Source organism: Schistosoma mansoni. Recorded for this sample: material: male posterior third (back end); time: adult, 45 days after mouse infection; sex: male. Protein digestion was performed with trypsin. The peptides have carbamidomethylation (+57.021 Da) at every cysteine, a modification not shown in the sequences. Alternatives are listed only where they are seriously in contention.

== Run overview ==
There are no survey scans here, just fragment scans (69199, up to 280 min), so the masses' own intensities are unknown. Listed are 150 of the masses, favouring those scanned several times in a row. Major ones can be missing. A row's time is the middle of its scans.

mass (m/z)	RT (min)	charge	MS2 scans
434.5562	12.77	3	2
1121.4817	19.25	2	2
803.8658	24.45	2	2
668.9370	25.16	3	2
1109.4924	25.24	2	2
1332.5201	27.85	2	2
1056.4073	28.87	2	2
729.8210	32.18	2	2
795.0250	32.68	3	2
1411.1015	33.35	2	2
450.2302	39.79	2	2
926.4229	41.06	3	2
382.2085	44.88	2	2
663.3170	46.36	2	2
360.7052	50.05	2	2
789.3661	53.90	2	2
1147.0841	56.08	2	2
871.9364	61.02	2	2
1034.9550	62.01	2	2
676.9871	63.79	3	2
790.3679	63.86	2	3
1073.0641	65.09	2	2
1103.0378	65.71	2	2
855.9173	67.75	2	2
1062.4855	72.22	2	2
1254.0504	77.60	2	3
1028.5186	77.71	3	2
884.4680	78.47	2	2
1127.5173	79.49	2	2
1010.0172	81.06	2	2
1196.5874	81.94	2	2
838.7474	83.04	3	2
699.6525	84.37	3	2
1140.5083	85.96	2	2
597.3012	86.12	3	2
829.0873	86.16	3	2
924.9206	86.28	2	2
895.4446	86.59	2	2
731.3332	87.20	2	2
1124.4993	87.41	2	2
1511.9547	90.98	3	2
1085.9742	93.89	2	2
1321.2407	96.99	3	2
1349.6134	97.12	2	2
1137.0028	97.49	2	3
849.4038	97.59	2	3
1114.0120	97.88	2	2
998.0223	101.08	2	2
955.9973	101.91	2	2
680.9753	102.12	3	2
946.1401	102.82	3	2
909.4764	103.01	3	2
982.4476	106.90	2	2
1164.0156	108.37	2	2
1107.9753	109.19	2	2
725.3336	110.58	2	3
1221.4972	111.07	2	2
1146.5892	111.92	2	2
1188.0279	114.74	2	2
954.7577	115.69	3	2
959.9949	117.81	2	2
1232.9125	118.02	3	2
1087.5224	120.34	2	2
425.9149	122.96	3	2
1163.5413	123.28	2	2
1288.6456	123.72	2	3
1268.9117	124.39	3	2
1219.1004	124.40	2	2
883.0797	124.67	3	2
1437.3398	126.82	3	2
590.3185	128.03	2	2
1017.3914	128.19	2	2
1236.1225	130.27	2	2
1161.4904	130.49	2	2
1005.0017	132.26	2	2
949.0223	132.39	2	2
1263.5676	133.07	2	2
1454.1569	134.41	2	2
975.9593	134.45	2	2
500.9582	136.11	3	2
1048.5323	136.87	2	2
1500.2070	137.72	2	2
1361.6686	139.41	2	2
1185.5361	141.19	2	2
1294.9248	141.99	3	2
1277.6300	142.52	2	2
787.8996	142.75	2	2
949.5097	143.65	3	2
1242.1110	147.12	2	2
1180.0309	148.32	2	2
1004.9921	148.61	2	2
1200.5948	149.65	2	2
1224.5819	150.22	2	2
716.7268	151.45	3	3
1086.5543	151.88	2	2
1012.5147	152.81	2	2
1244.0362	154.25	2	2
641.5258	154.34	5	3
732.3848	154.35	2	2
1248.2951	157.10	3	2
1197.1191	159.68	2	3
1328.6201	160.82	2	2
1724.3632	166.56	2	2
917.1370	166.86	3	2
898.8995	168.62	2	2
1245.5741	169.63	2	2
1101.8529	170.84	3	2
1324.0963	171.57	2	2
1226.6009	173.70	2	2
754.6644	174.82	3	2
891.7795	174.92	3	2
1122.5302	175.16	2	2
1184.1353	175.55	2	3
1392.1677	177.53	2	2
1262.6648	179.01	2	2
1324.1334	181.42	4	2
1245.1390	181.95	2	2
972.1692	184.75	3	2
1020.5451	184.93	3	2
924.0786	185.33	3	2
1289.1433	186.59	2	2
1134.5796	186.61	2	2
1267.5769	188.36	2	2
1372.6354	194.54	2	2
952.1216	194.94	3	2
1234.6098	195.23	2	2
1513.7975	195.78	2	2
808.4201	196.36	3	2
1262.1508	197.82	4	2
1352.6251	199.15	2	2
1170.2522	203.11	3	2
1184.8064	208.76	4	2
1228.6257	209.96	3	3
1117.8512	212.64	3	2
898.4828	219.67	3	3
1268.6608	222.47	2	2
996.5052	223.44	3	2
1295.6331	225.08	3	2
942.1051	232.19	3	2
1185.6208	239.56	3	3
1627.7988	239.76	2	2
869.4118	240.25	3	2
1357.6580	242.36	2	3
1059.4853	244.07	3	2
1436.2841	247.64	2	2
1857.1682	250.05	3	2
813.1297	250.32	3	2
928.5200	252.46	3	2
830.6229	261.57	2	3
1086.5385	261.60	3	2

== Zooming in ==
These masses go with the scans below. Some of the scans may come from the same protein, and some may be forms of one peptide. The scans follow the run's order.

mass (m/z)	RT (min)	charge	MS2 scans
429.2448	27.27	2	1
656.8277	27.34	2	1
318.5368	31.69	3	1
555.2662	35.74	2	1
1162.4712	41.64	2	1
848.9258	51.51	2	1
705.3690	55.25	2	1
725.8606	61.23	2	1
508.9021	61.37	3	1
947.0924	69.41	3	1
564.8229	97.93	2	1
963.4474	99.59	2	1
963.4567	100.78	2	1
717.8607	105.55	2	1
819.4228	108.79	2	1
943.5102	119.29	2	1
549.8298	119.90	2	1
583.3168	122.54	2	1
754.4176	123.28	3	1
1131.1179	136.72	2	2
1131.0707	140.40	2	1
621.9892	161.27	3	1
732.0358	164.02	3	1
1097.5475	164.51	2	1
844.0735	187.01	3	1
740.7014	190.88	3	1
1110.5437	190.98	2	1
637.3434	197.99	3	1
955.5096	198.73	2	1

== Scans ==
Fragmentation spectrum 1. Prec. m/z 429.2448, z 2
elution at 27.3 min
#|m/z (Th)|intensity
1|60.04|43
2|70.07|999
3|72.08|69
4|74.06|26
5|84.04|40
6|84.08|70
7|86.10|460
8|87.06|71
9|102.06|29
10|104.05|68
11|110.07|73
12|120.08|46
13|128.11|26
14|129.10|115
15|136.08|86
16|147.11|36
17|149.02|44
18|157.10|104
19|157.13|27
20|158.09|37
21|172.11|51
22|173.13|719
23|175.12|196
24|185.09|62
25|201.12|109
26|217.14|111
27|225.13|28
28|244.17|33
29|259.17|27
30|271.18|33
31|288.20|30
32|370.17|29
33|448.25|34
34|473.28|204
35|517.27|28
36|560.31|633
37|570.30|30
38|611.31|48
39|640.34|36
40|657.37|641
Best hit: SLPSGQLR, confident, 99%
Identified fragments: 175.12 y1, 288.20 y2, 473.28 y4, 560.31 y5, 657.37 y6, 201.12 b2, 158.09 y1-NH3, 271.18 y2-NH3, 640.34 y6-NH3, 60.04 a1, 173.13 a2, 157.10 PS-CO internal, 185.09 PS internal, 370.17 PSGQ internal, 70.07 Imm-P, 84.04 Imm-Q-NH3, 86.10 Imm-L/I

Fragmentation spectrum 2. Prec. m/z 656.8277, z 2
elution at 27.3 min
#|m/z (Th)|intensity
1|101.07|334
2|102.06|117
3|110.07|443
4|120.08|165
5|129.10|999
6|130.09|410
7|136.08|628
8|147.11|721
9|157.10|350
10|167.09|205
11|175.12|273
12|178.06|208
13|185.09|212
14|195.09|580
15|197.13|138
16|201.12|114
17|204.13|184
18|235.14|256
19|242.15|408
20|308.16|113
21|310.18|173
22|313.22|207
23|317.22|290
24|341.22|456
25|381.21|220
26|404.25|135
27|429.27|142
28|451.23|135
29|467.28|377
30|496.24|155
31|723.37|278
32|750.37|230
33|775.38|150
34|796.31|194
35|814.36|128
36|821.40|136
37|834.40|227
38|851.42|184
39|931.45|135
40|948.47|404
Best hit: GHSN[Deamidated]DVNAIAVSK, possible, 40% or GHSNDVN[Deamidated]AIAVSK, unlikely, 25%
The fragments leave the site open.
Identified fragments for the leading candidate: 147.11 y1, 404.25 y4, 195.09 b2, 796.31 b8, 129.10 y1-H2O, 130.09 y1-NH3, 167.09 a2, 110.07 Imm-H

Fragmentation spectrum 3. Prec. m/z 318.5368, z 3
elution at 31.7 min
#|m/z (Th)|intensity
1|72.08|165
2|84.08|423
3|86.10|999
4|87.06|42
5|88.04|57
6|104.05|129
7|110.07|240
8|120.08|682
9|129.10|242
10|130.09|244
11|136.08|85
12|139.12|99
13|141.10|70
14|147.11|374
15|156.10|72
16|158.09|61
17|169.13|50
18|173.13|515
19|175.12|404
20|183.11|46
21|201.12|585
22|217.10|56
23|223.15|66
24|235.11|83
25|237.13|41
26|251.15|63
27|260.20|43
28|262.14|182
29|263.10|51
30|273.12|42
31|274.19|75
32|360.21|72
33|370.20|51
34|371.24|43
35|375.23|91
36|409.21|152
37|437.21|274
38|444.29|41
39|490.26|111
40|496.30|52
Best hit: KIHMIALK, probable, 90%
Identified fragments: 147.11 y1, 260.20 y2, 129.10 y1-H2O, 130.09 y1-NH3, 84.08 Imm-K-NH3, 86.10 Imm-L/I, 104.05 Imm-M, 110.07 Imm-H

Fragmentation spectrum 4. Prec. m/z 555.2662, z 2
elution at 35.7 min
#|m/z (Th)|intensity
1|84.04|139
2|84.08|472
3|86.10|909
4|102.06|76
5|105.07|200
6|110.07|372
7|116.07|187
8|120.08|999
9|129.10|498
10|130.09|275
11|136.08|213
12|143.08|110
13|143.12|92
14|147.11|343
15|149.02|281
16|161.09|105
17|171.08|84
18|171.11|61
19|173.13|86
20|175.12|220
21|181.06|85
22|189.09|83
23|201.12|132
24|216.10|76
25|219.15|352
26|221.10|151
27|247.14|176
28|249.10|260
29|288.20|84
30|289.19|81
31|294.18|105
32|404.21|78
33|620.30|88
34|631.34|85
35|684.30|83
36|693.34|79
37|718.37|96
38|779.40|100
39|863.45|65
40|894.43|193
Best hit: SQDGTAEFVR, probable, 90%
Identified fragments: 175.12 y1, 779.40 y7, 894.43 y8, 216.10 b2, 84.04 Imm-E-H2O, 102.06 Imm-E, 120.08 Imm-F

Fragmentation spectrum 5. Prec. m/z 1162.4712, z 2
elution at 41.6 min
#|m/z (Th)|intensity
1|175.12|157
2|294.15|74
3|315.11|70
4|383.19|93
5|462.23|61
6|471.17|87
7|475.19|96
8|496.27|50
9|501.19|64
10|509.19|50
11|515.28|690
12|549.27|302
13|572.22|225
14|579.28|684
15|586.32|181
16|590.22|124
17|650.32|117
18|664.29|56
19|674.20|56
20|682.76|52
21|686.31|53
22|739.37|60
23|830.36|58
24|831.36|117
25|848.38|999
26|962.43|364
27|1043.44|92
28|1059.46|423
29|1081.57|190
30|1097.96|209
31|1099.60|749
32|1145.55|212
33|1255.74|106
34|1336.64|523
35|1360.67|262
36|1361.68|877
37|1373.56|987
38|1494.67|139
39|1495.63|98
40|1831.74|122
Best hit: AGNSYGGPSCPGCPNPSDSNSNK, probable, 90%
Identified fragments: 462.23 y4, 549.27 y5, 664.29 y6, 848.38 y8, 962.43 y9, 1059.46 y10, 1373.56 y13, 1831.74 y18, 830.36 y8-H2O, 831.36 y8-NH3, 475.19 b5-H2O, 590.22 b7-NH3

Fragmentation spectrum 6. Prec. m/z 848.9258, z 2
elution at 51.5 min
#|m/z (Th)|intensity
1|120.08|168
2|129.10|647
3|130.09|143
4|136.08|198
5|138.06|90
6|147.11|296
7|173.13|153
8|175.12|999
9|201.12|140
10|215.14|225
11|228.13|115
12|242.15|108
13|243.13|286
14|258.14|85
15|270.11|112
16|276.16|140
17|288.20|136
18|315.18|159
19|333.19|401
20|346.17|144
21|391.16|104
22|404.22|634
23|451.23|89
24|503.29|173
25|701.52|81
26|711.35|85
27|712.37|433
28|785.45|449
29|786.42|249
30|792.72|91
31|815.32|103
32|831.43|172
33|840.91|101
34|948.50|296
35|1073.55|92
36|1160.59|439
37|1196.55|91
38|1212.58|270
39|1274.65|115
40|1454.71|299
Best hit: LELECSPRPPNSAAR, probable, 90%
Identified fragments: 175.12 y1, 404.22 y4, 712.37 y7, 1212.58 y11, 1454.71 y13, 243.13 b2, 948.50 y9-NH3, 215.14 a2

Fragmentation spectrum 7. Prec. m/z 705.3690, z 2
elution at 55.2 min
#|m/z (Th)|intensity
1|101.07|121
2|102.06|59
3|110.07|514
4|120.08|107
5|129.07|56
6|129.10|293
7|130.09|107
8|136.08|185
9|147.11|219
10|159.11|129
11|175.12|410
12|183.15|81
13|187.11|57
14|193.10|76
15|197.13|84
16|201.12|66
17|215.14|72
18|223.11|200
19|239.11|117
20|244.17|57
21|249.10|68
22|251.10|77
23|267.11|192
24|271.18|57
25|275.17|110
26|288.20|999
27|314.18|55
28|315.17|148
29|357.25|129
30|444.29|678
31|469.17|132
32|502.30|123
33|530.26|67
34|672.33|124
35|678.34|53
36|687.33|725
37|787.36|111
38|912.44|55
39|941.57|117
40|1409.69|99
Best hit: HESDPTLSVSPIK, probable, 90%
Identified fragments: 147.11 y1, 357.25 y3, 941.57 y9, 267.11 b2, 469.17 b4, 129.10 y1-H2O, 130.09 y1-NH3, 249.10 b2-H2O, 239.11 a2, 102.06 Imm-E, 110.07 Imm-H

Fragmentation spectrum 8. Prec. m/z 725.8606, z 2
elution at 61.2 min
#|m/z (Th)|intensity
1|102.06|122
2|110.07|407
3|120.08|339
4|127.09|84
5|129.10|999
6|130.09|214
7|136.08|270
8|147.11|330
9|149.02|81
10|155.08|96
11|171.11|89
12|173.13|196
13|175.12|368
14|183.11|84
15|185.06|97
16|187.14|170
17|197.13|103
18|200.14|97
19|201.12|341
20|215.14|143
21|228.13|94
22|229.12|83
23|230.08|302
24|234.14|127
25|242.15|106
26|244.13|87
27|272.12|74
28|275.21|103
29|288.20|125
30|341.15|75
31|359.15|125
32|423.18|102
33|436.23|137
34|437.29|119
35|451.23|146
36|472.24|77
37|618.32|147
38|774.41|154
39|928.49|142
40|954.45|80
Best hit: DKDLLQLM[Oxidation]DESK, probable, 90%
Identified fragments: 147.11 y1, 234.14 y2, 244.13 b2, 359.15 b3, 472.24 b4, 129.10 y1-H2O, 130.09 y1-NH3, 341.15 b3-H2O, 102.06 Imm-E

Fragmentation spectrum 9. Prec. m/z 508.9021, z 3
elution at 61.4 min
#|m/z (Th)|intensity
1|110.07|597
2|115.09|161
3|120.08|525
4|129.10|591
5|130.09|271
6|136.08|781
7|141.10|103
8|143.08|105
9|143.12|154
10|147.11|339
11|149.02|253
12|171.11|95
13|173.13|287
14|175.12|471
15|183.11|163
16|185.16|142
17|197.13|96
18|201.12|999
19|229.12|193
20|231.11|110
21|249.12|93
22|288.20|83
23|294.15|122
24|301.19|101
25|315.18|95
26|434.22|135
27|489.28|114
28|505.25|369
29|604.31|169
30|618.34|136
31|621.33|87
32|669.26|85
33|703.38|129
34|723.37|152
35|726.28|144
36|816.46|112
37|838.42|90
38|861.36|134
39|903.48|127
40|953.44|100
Best hit: EFTGHN[Deamidated]GYIACVR, confident, 98%
Identified fragments: 175.12 y1, 434.22 y3, 505.25 y4, 618.34 y5, 838.42 y7, 953.44 y8, 669.26 b6-H2O, 726.28 b7-H2O, 249.12 a2, 110.07 Imm-H, 120.08 Imm-F, 136.08 Imm-Y

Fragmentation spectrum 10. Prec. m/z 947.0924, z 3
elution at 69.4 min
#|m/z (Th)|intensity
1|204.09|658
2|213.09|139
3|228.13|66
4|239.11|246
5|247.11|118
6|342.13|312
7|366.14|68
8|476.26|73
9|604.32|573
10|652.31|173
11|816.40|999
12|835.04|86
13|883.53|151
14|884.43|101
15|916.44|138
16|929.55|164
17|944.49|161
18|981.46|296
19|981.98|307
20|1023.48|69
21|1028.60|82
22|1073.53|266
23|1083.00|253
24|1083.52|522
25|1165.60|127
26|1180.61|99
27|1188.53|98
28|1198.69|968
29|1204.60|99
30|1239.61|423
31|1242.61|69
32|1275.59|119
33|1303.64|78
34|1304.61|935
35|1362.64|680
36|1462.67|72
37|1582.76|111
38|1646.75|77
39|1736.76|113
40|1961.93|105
Best hit: ILCNVSSDEKPDGAGPFR with an N-glycan of about 876 Da, composition not settled, taking the precursor as the M+1 isotope peak, probable, 90%
Identified fragments: 476.26 y4, 604.32 y6, 816.40 y8, 944.49 y9, 1073.53 y10, 1275.59 y12, 1362.64 y13, 204.09 oxonium HexNAc, 366.14 oxonium HexHexNAc, 981.46 Y0^2, 1083.00 Y1^2, 1961.93 Y0, 213.09 PD internal

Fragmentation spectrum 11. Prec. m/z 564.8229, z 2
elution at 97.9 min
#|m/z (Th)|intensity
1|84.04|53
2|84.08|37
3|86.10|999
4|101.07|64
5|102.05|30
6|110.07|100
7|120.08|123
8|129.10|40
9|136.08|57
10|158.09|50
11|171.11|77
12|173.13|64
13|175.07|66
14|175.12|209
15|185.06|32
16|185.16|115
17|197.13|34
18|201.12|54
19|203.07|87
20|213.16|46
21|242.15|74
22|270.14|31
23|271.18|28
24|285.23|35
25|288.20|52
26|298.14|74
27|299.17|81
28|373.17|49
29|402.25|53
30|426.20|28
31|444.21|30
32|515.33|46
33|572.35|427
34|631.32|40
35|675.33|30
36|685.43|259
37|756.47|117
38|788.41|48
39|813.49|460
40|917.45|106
Best hit: DSLGAIGIQVR, confident, 99%
Identified fragments: 175.12 y1, 402.25 y3, 515.33 y4, 572.35 y5, 685.43 y6, 756.47 y7, 813.49 y8, 203.07 b2, 373.17 b4, 444.21 b5, 158.09 y1-NH3, 185.06 b2-H2O, 298.14 b3-H2O, 426.20 b5-H2O, 175.07 a2, 171.11 LG internal, 173.13 SL-CO internal, 201.12 SL internal, 242.15 IQ internal, 299.17 GIQ internal, 84.04 Imm-Q-NH3, 86.10 Imm-L/I, 101.07 Imm-Q

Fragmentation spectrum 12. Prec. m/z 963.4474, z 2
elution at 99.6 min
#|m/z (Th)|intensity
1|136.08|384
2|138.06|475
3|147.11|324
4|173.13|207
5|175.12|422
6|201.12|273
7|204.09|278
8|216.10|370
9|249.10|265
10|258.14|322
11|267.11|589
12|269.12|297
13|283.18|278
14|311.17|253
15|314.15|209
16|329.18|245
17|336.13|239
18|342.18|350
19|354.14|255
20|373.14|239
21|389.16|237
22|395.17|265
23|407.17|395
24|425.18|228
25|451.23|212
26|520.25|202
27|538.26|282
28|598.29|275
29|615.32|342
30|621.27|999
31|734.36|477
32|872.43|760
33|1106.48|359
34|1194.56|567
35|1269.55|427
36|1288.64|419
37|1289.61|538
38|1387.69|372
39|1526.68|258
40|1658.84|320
Best hit: AGSIASAVYNEEISEEEK, probable, 90%
Identified fragments: 147.11 y1, 621.27 y5, 734.36 y6, 1106.48 y9, 1269.55 y10, 1526.68 y13, 216.10 b3, 329.18 b4, 258.14 y2-H2O, 311.17 b4-H2O, 373.14 NEE internal, 136.08 Imm-Y
Probable co-eluting peptide: EHSALVTSIDWAPQTNR/2 at m/z 962.98, with 175.12 y1, 267.11 b2, 354.14 b3, 425.18 b4, 538.26 b5, 615.32 y5, 872.43 y7, 1387.69 y12, 1658.84 y15

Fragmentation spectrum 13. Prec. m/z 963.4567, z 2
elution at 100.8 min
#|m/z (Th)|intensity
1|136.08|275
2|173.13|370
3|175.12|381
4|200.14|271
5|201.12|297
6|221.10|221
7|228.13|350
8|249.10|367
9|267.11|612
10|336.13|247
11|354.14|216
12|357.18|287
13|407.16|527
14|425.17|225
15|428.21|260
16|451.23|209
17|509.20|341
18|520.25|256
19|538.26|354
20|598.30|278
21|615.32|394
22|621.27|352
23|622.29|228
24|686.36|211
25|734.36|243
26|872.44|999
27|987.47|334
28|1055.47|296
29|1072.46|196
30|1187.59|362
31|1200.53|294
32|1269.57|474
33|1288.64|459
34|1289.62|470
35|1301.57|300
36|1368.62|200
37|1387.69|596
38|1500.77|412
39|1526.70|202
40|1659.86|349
The same precursor as scan 12. Shared peaks include scan 12's y5, y6, y10 and y13.
Best hit: AGSIASAVYNEEISEEEK, probable, 90%
Identified fragments: 621.27 y5, 734.36 y6, 1269.57 y10, 1368.62 y11, 1526.70 y13, 136.08 Imm-Y

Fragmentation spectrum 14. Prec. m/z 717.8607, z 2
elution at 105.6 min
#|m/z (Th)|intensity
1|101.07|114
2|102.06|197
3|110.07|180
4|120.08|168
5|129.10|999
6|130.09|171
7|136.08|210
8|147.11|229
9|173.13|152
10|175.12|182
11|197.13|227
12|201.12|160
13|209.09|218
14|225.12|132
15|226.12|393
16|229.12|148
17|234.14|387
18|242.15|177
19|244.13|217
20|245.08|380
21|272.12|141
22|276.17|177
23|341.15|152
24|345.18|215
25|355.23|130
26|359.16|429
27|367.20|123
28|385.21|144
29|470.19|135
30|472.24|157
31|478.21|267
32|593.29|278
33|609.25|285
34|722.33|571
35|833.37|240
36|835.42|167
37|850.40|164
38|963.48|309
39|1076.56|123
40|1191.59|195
Compared with scan 8, this peptide measures about 16.00 Da lighter. The peaks in common include that scan's b2, b3, b4, y1 and y2.
Best hit: DKDLLQLMDESK, confident, 99%
Identified fragments: 147.11 y1, 234.14 y2, 478.21 y4, 609.25 y5, 722.33 y6, 850.40 y7, 963.48 y8, 1076.56 y9, 1191.59 y10, 244.13 b2, 359.16 b3, 472.24 b4, 129.10 y1-H2O, 130.09 y1-NH3, 345.18 y3-H2O, 833.37 y7-NH3, 226.12 b2-H2O, 341.15 b3-H2O, 201.12 DL-CO internal, 229.12 DL internal, 242.15 LQ internal, 245.08 DE internal, 355.23 LLQ internal, 101.07 Imm-Q, 102.06 Imm-E

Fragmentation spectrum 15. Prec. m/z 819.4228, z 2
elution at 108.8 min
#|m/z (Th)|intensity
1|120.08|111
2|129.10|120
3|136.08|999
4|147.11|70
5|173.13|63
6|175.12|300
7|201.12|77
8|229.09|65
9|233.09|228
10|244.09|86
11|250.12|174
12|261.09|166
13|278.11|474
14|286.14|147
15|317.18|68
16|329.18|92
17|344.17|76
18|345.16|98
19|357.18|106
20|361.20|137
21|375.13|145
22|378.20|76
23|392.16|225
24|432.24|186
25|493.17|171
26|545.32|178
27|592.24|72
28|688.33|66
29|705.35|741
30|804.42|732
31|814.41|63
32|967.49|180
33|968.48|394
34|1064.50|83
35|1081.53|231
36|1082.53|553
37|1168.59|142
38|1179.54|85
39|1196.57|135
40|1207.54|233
Best hit: IGDAIFETQTALSSGK, probable, 90%
Identified fragments: 147.11 y1, 378.20 y4, 1168.59 y11, 286.14 b3, 357.18 b4, 129.10 y1-H2O, 329.18 a4, 120.08 Imm-F

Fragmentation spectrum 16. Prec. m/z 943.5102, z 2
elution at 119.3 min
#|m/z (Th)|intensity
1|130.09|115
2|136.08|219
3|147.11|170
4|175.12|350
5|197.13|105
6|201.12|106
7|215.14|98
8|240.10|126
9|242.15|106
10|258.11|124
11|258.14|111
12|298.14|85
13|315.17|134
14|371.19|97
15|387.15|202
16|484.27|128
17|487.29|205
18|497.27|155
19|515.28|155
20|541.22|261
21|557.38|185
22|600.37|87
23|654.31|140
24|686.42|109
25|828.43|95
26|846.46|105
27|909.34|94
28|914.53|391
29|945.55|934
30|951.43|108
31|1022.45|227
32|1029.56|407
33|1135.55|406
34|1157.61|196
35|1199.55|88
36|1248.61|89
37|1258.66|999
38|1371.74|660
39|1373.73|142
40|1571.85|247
Best hit: KADSIITQDVEEGILVR, confident, 99%
Identified fragments: 175.12 y1, 557.38 y5, 686.42 y6, 914.53 y8, 1029.56 y9, 1157.61 y10, 1258.66 y11, 1371.74 y12, 1571.85 y14, 315.17 b3, 515.28 b5, 298.14 b3-NH3, 497.27 b5-H2O, 487.29 a5, 197.13 IT-H2O internal, 201.12 SI internal, 215.14 IT internal

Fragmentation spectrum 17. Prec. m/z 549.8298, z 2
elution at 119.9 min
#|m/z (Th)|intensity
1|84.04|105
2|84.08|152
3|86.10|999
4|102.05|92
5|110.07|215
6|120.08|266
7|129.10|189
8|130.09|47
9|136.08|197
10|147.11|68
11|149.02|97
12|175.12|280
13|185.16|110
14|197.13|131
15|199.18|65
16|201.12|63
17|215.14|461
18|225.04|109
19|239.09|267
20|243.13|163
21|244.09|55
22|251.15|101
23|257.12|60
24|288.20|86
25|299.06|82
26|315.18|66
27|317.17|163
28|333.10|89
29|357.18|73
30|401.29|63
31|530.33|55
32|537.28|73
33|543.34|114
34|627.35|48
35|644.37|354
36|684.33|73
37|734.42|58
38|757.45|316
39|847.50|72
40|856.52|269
Best hit: EIVINELLR, confident, 99%
Identified fragments: 175.12 y1, 288.20 y2, 401.29 y3, 530.33 y4, 644.37 y5, 757.45 y6, 856.52 y7, 243.13 b2, 627.35 y5-NH3, 102.05 a1, 215.14 a2, 244.09 NE internal, 357.18 INE internal, 84.04 Imm-E-H2O, 86.10 Imm-L/I

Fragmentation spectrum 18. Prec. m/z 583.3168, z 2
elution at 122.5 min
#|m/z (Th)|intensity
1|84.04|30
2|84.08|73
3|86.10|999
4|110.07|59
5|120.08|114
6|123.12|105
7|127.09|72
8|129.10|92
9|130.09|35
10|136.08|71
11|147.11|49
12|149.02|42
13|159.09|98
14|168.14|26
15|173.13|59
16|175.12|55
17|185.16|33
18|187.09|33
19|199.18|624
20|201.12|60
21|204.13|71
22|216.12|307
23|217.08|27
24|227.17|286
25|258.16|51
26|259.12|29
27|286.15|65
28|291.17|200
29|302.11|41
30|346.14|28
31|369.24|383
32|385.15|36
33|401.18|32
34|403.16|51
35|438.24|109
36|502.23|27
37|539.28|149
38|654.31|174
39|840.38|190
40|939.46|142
Best hit: LIVWDTFSGK, confident, 99%
Identified fragments: 147.11 y1, 204.13 y2, 291.17 y3, 438.24 y4, 539.28 y5, 654.31 y6, 840.38 y7, 939.46 y8, 227.17 b2, 129.10 y1-H2O, 130.09 y1-NH3, 199.18 a2, 217.08 DT internal, 258.16 VW-CO internal, 286.15 VW internal, 302.11 WD internal, 385.15 WDT-H2O internal, 401.18 VWD internal, 403.16 WDT internal, 502.23 VWDT internal, 84.08 Imm-K-NH3, 86.10 Imm-L/I, 120.08 Imm-F, 159.09 Imm-W

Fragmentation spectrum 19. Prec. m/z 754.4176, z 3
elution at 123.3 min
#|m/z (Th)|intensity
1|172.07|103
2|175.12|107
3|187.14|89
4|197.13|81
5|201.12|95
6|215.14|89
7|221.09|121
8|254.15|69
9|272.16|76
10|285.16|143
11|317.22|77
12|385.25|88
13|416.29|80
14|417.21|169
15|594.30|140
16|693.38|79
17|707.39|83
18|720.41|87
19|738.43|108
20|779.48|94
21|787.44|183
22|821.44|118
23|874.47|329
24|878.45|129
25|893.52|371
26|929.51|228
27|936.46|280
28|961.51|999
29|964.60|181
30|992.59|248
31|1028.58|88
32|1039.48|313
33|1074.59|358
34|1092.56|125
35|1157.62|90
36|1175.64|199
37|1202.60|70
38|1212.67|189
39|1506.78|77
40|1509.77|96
Best hit: NGILTNHQIIEVN[Deamidated]GQNVVGLK, likely, 70% or NGILTNHQIIEVNGQN[Deamidated]VVGLK, unlikely, 15%
The fragments leave the site open.
Identified fragments for the leading candidate: 317.22 y3, 416.29 y4, 929.51 y9, 1028.58 y10, 1157.62 y11, 172.07 b2, 285.16 b3, 878.45 b8

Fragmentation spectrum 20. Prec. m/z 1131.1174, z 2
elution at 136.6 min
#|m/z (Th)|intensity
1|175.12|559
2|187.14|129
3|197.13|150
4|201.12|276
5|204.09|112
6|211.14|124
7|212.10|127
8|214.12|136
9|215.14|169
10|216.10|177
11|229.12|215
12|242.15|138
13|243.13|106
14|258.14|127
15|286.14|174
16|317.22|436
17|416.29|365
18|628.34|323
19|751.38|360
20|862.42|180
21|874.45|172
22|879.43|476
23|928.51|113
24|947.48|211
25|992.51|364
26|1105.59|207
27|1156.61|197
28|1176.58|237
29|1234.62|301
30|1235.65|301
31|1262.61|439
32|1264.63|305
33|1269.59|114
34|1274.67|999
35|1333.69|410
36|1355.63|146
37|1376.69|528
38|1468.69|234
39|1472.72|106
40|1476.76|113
Best hit: N[Deamidated]GILTNHQIIEVNGQNVVGLK, probable, 90%
Identified fragments: 317.22 y3, 416.29 y4, 928.51 y9, 1156.61 y11, 286.14 b3, 751.38 b7, 879.43 b8, 992.51 b9, 1105.59 b10, 1234.62 b11, 1333.69 b12, 862.42 b8-NH3, 258.14 a3

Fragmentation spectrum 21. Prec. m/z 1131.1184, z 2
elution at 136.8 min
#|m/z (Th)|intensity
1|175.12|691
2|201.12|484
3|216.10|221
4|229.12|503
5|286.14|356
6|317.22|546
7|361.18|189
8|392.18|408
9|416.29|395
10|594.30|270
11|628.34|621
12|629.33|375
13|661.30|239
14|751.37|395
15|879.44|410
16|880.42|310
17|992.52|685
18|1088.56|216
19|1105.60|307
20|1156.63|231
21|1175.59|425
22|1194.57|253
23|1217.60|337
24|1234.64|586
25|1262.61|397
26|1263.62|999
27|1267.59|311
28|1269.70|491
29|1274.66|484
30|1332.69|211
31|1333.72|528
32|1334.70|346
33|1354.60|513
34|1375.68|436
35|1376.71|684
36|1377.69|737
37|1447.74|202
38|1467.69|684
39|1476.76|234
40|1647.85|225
The same precursor as scan 20 and at about the same time. Shared peaks include scan 20's b8, b9, b10, b11, b12, y3, y4 and y11.
Best hit: N[Deamidated]GILTNHQIIEVNGQNVVGLK, confident, 98%
Identified fragments: 317.22 y3, 416.29 y4, 1156.63 y11, 1269.70 y12, 286.14 b3, 751.37 b7, 879.44 b8, 992.52 b9, 1105.60 b10, 1234.64 b11, 1333.72 b12, 1447.74 b13, 1088.56 b10-NH3, 1217.60 b11-NH3

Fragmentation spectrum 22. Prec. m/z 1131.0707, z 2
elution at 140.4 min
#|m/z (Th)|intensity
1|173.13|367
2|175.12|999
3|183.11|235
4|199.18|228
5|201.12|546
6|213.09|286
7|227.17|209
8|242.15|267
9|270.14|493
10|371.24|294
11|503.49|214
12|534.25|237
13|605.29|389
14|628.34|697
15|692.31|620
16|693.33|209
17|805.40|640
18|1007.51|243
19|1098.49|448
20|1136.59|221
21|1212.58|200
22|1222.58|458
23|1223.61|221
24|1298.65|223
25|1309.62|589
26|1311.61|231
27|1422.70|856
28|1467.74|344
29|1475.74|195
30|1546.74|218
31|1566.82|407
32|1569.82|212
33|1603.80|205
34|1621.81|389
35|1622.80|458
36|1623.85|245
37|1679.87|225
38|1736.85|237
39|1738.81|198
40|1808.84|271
Best hit: VTSIQWASDNQLLLSASQDGK, probable, 90%
Identified fragments: 534.25 y5, 605.29 y6, 692.31 y7, 805.40 y8, 1475.74 y14, 201.12 b2, 1569.82 b14, 628.34 y12-H2O^2, 183.11 b2-H2O, 270.14 b3-H2O, 1212.58 b11-H2O, 173.13 a2

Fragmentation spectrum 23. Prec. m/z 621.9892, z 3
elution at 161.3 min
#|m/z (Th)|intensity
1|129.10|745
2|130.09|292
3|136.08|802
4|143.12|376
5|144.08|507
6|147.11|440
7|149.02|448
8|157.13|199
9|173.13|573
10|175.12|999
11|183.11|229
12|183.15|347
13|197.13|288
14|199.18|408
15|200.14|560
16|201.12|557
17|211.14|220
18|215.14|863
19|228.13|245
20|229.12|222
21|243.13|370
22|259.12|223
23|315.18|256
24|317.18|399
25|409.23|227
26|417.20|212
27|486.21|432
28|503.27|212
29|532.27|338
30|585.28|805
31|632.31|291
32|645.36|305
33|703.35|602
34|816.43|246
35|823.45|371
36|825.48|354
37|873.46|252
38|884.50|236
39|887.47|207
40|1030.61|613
Best hit: HAYNVPIEDFGFLLTK, probable, 90%
Identified fragments: 147.11 y1, 825.48 y7, 486.21 b4, 585.28 b5, 129.10 y1-H2O, 130.09 y1-NH3, 136.08 Imm-Y

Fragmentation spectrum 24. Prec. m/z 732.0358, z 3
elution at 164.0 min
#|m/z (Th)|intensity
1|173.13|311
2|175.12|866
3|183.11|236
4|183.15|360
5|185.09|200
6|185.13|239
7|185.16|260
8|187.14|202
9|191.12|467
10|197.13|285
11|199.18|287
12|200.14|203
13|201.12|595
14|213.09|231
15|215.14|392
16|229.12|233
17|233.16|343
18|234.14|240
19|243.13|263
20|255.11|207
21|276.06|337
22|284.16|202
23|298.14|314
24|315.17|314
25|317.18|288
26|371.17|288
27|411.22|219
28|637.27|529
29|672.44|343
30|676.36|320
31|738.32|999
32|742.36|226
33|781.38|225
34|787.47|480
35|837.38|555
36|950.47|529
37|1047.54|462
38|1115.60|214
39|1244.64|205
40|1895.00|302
Best hit: FGDQVLEINDILVTGCSGTR, probable, 90%
Identified fragments: 175.12 y1, 637.27 y6, 738.32 y7, 837.38 y8, 950.47 y9

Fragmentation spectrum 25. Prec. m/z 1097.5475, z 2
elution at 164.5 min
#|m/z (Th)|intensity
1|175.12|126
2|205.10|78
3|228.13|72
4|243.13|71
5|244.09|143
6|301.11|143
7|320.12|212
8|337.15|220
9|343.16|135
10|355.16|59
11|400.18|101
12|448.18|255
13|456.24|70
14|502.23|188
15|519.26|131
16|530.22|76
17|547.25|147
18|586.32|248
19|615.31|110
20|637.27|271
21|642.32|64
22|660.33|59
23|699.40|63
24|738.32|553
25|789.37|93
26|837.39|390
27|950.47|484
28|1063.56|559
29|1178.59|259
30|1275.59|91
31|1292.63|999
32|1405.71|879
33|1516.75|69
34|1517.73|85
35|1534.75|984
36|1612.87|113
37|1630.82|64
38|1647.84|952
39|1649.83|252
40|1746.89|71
The same neutral mass as scan 24, in a different charge state and at about the same time. The peaks in common include that scan's y1, y6, y7, y8 and y9.
Best hit: FGDQVLEINDILVTGCSGTR, confident, 99%
Identified fragments: 175.12 y1, 637.27 y6, 738.32 y7, 837.39 y8, 950.47 y9, 1063.56 y10, 1178.59 y11, 1292.63 y12, 1405.71 y13, 1534.75 y14, 1647.84 y15, 1746.89 y16, 205.10 b2, 320.12 b3, 448.18 b4, 547.25 b5, 660.33 b6, 789.37 b7, 1275.59 y12-NH3, 1516.75 y14-H2O, 1517.73 y14-NH3, 1630.82 y15-NH3, 530.22 b5-NH3, 519.26 a5, 228.13 QV internal, 243.13 LE internal, 244.09 DQ internal, 301.11 GDQ internal, 343.16 DQV internal, 400.18 GDQV internal, 456.24 DQVL internal

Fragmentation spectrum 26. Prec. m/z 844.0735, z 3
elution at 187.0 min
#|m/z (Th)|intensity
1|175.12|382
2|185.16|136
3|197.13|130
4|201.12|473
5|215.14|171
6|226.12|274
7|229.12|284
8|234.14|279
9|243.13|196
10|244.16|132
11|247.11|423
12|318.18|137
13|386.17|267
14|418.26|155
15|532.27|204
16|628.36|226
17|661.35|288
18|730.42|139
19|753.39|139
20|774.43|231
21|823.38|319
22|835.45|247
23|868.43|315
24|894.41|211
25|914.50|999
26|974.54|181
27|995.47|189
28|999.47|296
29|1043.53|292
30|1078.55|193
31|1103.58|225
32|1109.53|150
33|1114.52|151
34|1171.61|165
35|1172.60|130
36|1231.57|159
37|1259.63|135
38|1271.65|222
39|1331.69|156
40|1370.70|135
Best hit: ADQAIGVYIDDFINCGSSSVAISK, probable, 90%
Identified fragments: 234.14 y2, 418.26 y4, 835.45 y9, 995.47 y10, 1109.53 y11, 386.17 b4, 201.12 y4-NH3^2

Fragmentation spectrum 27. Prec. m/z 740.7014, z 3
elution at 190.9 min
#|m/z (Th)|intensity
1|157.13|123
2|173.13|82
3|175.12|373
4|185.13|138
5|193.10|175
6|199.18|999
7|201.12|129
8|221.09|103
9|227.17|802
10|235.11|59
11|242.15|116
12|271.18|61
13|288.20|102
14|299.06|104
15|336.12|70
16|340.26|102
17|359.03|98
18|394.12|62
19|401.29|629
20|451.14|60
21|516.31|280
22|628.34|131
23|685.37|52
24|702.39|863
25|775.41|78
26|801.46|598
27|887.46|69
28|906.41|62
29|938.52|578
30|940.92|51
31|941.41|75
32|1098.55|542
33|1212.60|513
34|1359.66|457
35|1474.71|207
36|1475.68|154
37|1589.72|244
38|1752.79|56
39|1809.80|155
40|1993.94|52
Best hit: LLLAGYDDFNCHVWDLLR, confident, 99%
Identified fragments: 175.12 y1, 288.20 y2, 401.29 y3, 516.31 y4, 702.39 y5, 801.46 y6, 938.52 y7, 1098.55 y8, 1212.60 y9, 1359.66 y10, 1589.72 y12, 1752.79 y13, 1809.80 y14, 940.92 y15^2, 1993.94 y16, 227.17 b2, 340.26 b3, 271.18 y2-NH3, 685.37 y5-NH3, 199.18 a2, 157.13 LA-CO internal, 185.13 LA internal, 193.10 GY-CO internal, 221.09 GY internal, 242.15 LAG internal, 336.12 GYD internal, 394.12 YDD internal, 451.14 GYDD internal

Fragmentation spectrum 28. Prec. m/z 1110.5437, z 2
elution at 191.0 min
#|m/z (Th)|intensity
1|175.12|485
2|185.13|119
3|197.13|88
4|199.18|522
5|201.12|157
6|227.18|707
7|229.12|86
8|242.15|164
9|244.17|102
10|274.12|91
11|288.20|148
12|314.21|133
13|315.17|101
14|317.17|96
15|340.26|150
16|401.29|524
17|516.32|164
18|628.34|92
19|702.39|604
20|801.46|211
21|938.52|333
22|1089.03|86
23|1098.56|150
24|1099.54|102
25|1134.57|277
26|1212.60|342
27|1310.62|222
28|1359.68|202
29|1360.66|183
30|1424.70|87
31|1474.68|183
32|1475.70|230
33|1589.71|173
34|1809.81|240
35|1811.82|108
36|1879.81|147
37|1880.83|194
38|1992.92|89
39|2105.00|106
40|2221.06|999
Same neutral mass as scan 27, at another charge and at about the same time. The peaks in common include scan 27's y5, y6, y7, y8, y9, y10, y12 and y14.
Best hit: LLLAGYDDFNCHVWDLLR, confident, 99%
Identified fragments: 175.12 y1, 288.20 y2, 401.29 y3, 516.32 y4, 702.39 y5, 801.46 y6, 938.52 y7, 1098.56 y8, 1212.60 y9, 1359.68 y10, 1474.68 y11, 1589.71 y12, 1809.81 y14, 1880.83 y15, 227.18 b2, 340.26 b3, 199.18 a2, 185.13 LA internal, 201.12 DL-CO internal, 229.12 DL internal, 242.15 LAG internal

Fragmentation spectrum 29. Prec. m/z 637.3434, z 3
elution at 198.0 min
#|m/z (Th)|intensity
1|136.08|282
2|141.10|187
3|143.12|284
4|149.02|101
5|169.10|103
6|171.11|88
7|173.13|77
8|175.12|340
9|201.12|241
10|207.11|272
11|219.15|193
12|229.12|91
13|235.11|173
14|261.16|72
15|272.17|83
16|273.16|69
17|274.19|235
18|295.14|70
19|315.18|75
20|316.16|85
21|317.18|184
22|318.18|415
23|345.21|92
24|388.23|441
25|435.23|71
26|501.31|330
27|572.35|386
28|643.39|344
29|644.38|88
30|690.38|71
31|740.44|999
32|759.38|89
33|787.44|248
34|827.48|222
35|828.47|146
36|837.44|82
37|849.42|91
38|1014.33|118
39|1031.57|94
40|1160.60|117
Best hit: GIFVSFVEGFSPAALGGVR, confident, 99%
Identified fragments: 175.12 y1, 274.19 y2, 388.23 y4, 501.31 y5, 572.35 y6, 643.39 y7, 740.44 y8, 827.48 y9, 1031.57 y11, 1160.60 y12, 171.11 b2, 318.18 b3, 143.12 a2, 141.10 PA-CO internal, 169.10 PA internal, 201.12 VE-CO internal, 207.11 SF-CO internal, 229.12 VE internal, 235.11 SF internal, 261.16 IF internal

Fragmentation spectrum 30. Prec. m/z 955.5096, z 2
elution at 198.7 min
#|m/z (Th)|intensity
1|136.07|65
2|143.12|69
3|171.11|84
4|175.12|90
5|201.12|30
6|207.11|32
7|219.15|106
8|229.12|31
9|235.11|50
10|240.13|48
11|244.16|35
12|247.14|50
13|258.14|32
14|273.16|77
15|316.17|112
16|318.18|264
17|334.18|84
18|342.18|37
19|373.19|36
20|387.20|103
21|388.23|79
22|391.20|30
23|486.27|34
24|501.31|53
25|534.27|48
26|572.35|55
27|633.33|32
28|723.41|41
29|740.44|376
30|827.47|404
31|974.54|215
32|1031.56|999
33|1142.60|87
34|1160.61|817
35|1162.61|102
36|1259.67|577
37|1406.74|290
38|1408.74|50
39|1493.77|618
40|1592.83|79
The same neutral mass as scan 29, in a different charge state. Shared peaks include scan 29's y1, y4, y5, y6, y8, y9, y11 and y12.
Best hit: GIFVSFVEGFSPAALGGVR, confident, 99%
Identified fragments: 175.12 y1, 388.23 y4, 501.31 y5, 572.35 y6, 740.44 y8, 827.47 y9, 974.54 y10, 1031.56 y11, 1160.61 y12, 1259.67 y13, 1406.74 y14, 1493.77 y15, 1592.83 y16, 171.11 b2, 318.18 b3, 723.41 y8-NH3, 1142.60 y12-H2O, 486.27 b5-H2O, 633.33 b6-H2O, 143.12 a2, 201.12 VE-CO internal, 207.11 SF-CO internal, 219.15 FV-CO internal, 229.12 VE internal, 235.11 SF internal, 240.13 PAA internal, 247.14 FV internal, 316.17 FVS-H2O internal, 334.18 FVS internal

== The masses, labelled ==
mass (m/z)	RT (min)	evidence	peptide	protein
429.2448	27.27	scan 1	SLPSGQLR	Putative syntenin (G4VM57)
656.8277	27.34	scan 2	GHSN[Deamidated]DVNAIAVSK (only a guess)	Putative guanine nucleotide-binding protein beta 1, 4 (G protein beta1, 4) (G4VTR5), if the peptide is right
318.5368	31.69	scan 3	KIHMIALK	Putative guanine nucleotide-binding protein beta 1, 4 (G protein beta1, 4) (G4VTR5)
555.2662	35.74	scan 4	SQDGTAEFVR	Putative guanine nucleotide-binding protein beta 1, 4 (G protein beta1, 4) (G4VTR5)
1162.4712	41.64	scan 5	AGNSYGGPSCPGCPNPSDSNSNK	Copper transport protein (G4V8W2)
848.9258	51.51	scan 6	LELECSPRPPNSAAR	Basement membrane-specific heparan sulfate proteoglycan core protein (A0A5K4FGK9)
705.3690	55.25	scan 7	HESDPTLSVSPIK	CUE domain-containing protein (G4VPA5)
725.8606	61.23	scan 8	DKDLLQLM[Oxidation]DESK	Putative syntenin (G4VM57)
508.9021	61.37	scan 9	EFTGHN[Deamidated]GYIACVR	Putative guanine nucleotide-binding protein beta 1, 4 (G protein beta1, 4) (G4VTR5)
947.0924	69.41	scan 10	ILCNVSSDEKPDGAGPFR carrying about 876 Da of N-glycan of unsettled composition, taking the precursor as the M+1 isotope peak	Basement membrane-specific heparan sulfate proteoglycan core protein (A0A5K4FGK9)
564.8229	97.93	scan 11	DSLGAIGIQVR	Putative syntenin (G4VM57)
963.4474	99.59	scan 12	AGSIASAVYNEEISEEEK	Putative guanine nucleotide-binding protein beta 1, 4 (G protein beta1, 4) (G4VTR5)
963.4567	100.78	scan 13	AGSIASAVYNEEISEEEK	Putative guanine nucleotide-binding protein beta 1, 4 (G protein beta1, 4) (G4VTR5)
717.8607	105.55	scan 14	DKDLLQLMDESK	Putative syntenin (G4VM57)
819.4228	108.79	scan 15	IGDAIFETQTALSSGK	CUE domain-containing protein (G4VPA5)
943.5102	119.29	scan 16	KADSIITQDVEEGILVR	Basement membrane-specific heparan sulfate proteoglycan core protein (A0A5K4FGK9)
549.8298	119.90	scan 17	EIVINELLR	CUE domain-containing protein (G4VPA5)
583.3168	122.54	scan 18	LIVWDTFSGK	Putative guanine nucleotide-binding protein beta 1, 4 (G protein beta1, 4) (G4VTR5)
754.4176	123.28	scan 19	NGILTNHQIIEVN[Deamidated]GQNVVGLK (uncertain)	Putative syntenin (G4VM57), if the peptide is right
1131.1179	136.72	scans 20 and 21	N[Deamidated]GILTNHQIIEVNGQNVVGLK	Putative syntenin (G4VM57)
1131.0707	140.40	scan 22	VTSIQWASDNQLLLSASQDGK	Putative guanine nucleotide-binding protein beta 1, 4 (G protein beta1, 4) (G4VTR5)
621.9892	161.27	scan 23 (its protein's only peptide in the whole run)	HAYNVPIEDFGFLLTK	Translation initiation factor eIF2B subunit epsilon (G4LUC1) (rests on one peptide)
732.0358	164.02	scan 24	FGDQVLEINDILVTGCSGTR	Putative syntenin (G4VM57)
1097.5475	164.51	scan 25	FGDQVLEINDILVTGCSGTR	Putative syntenin (G4VM57)
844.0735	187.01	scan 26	ADQAIGVYIDDFINCGSSSVAISK	Putative guanine nucleotide-binding protein beta 1, 4 (G protein beta1, 4) (G4VTR5)
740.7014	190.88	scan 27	LLLAGYDDFNCHVWDLLR	Putative guanine nucleotide-binding protein beta 1, 4 (G protein beta1, 4) (G4VTR5)
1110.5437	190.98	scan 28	LLLAGYDDFNCHVWDLLR	Putative guanine nucleotide-binding protein beta 1, 4 (G protein beta1, 4) (G4VTR5)
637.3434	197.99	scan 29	GIFVSFVEGFSPAALGGVR	Putative syntenin (G4VM57)
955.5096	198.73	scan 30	GIFVSFVEGFSPAALGGVR	Putative syntenin (G4VM57)

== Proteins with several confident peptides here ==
- Scans 1, 8, 11, 14, 20, 21, 24, 25, 29 and 30: 6 peptides of Putative syntenin (G4VM57). These scans cover residues 134-172, 203-213, 229-261 and 280-287 of its 297 residues. Scan 19 may belong here too.
- Scans 3, 4, 9, 12, 13, 18, 22, 26, 27 and 28: 8 peptides of Putative guanine nucleotide-binding protein beta 1, 4 (G protein beta1, 4) (G4VTR5). These scans cover residues 20-37, 90-128, 160-182, 291-314 and 318-335 of its 376 residues. Scan 2 may belong here too.
- Scans 6, 10 and 16: 3 peptides of Basement membrane-specific heparan sulfate proteoglycan core protein (A0A5K4FGK9). These scans cover residues 104-138 and 411-425 of its 2371 residues.
- Scans 7, 15 and 17: 3 peptides of CUE domain-containing protein (G4VPA5). These scans cover residues 43-55, 86-101 and 243-251 of its 256 residues.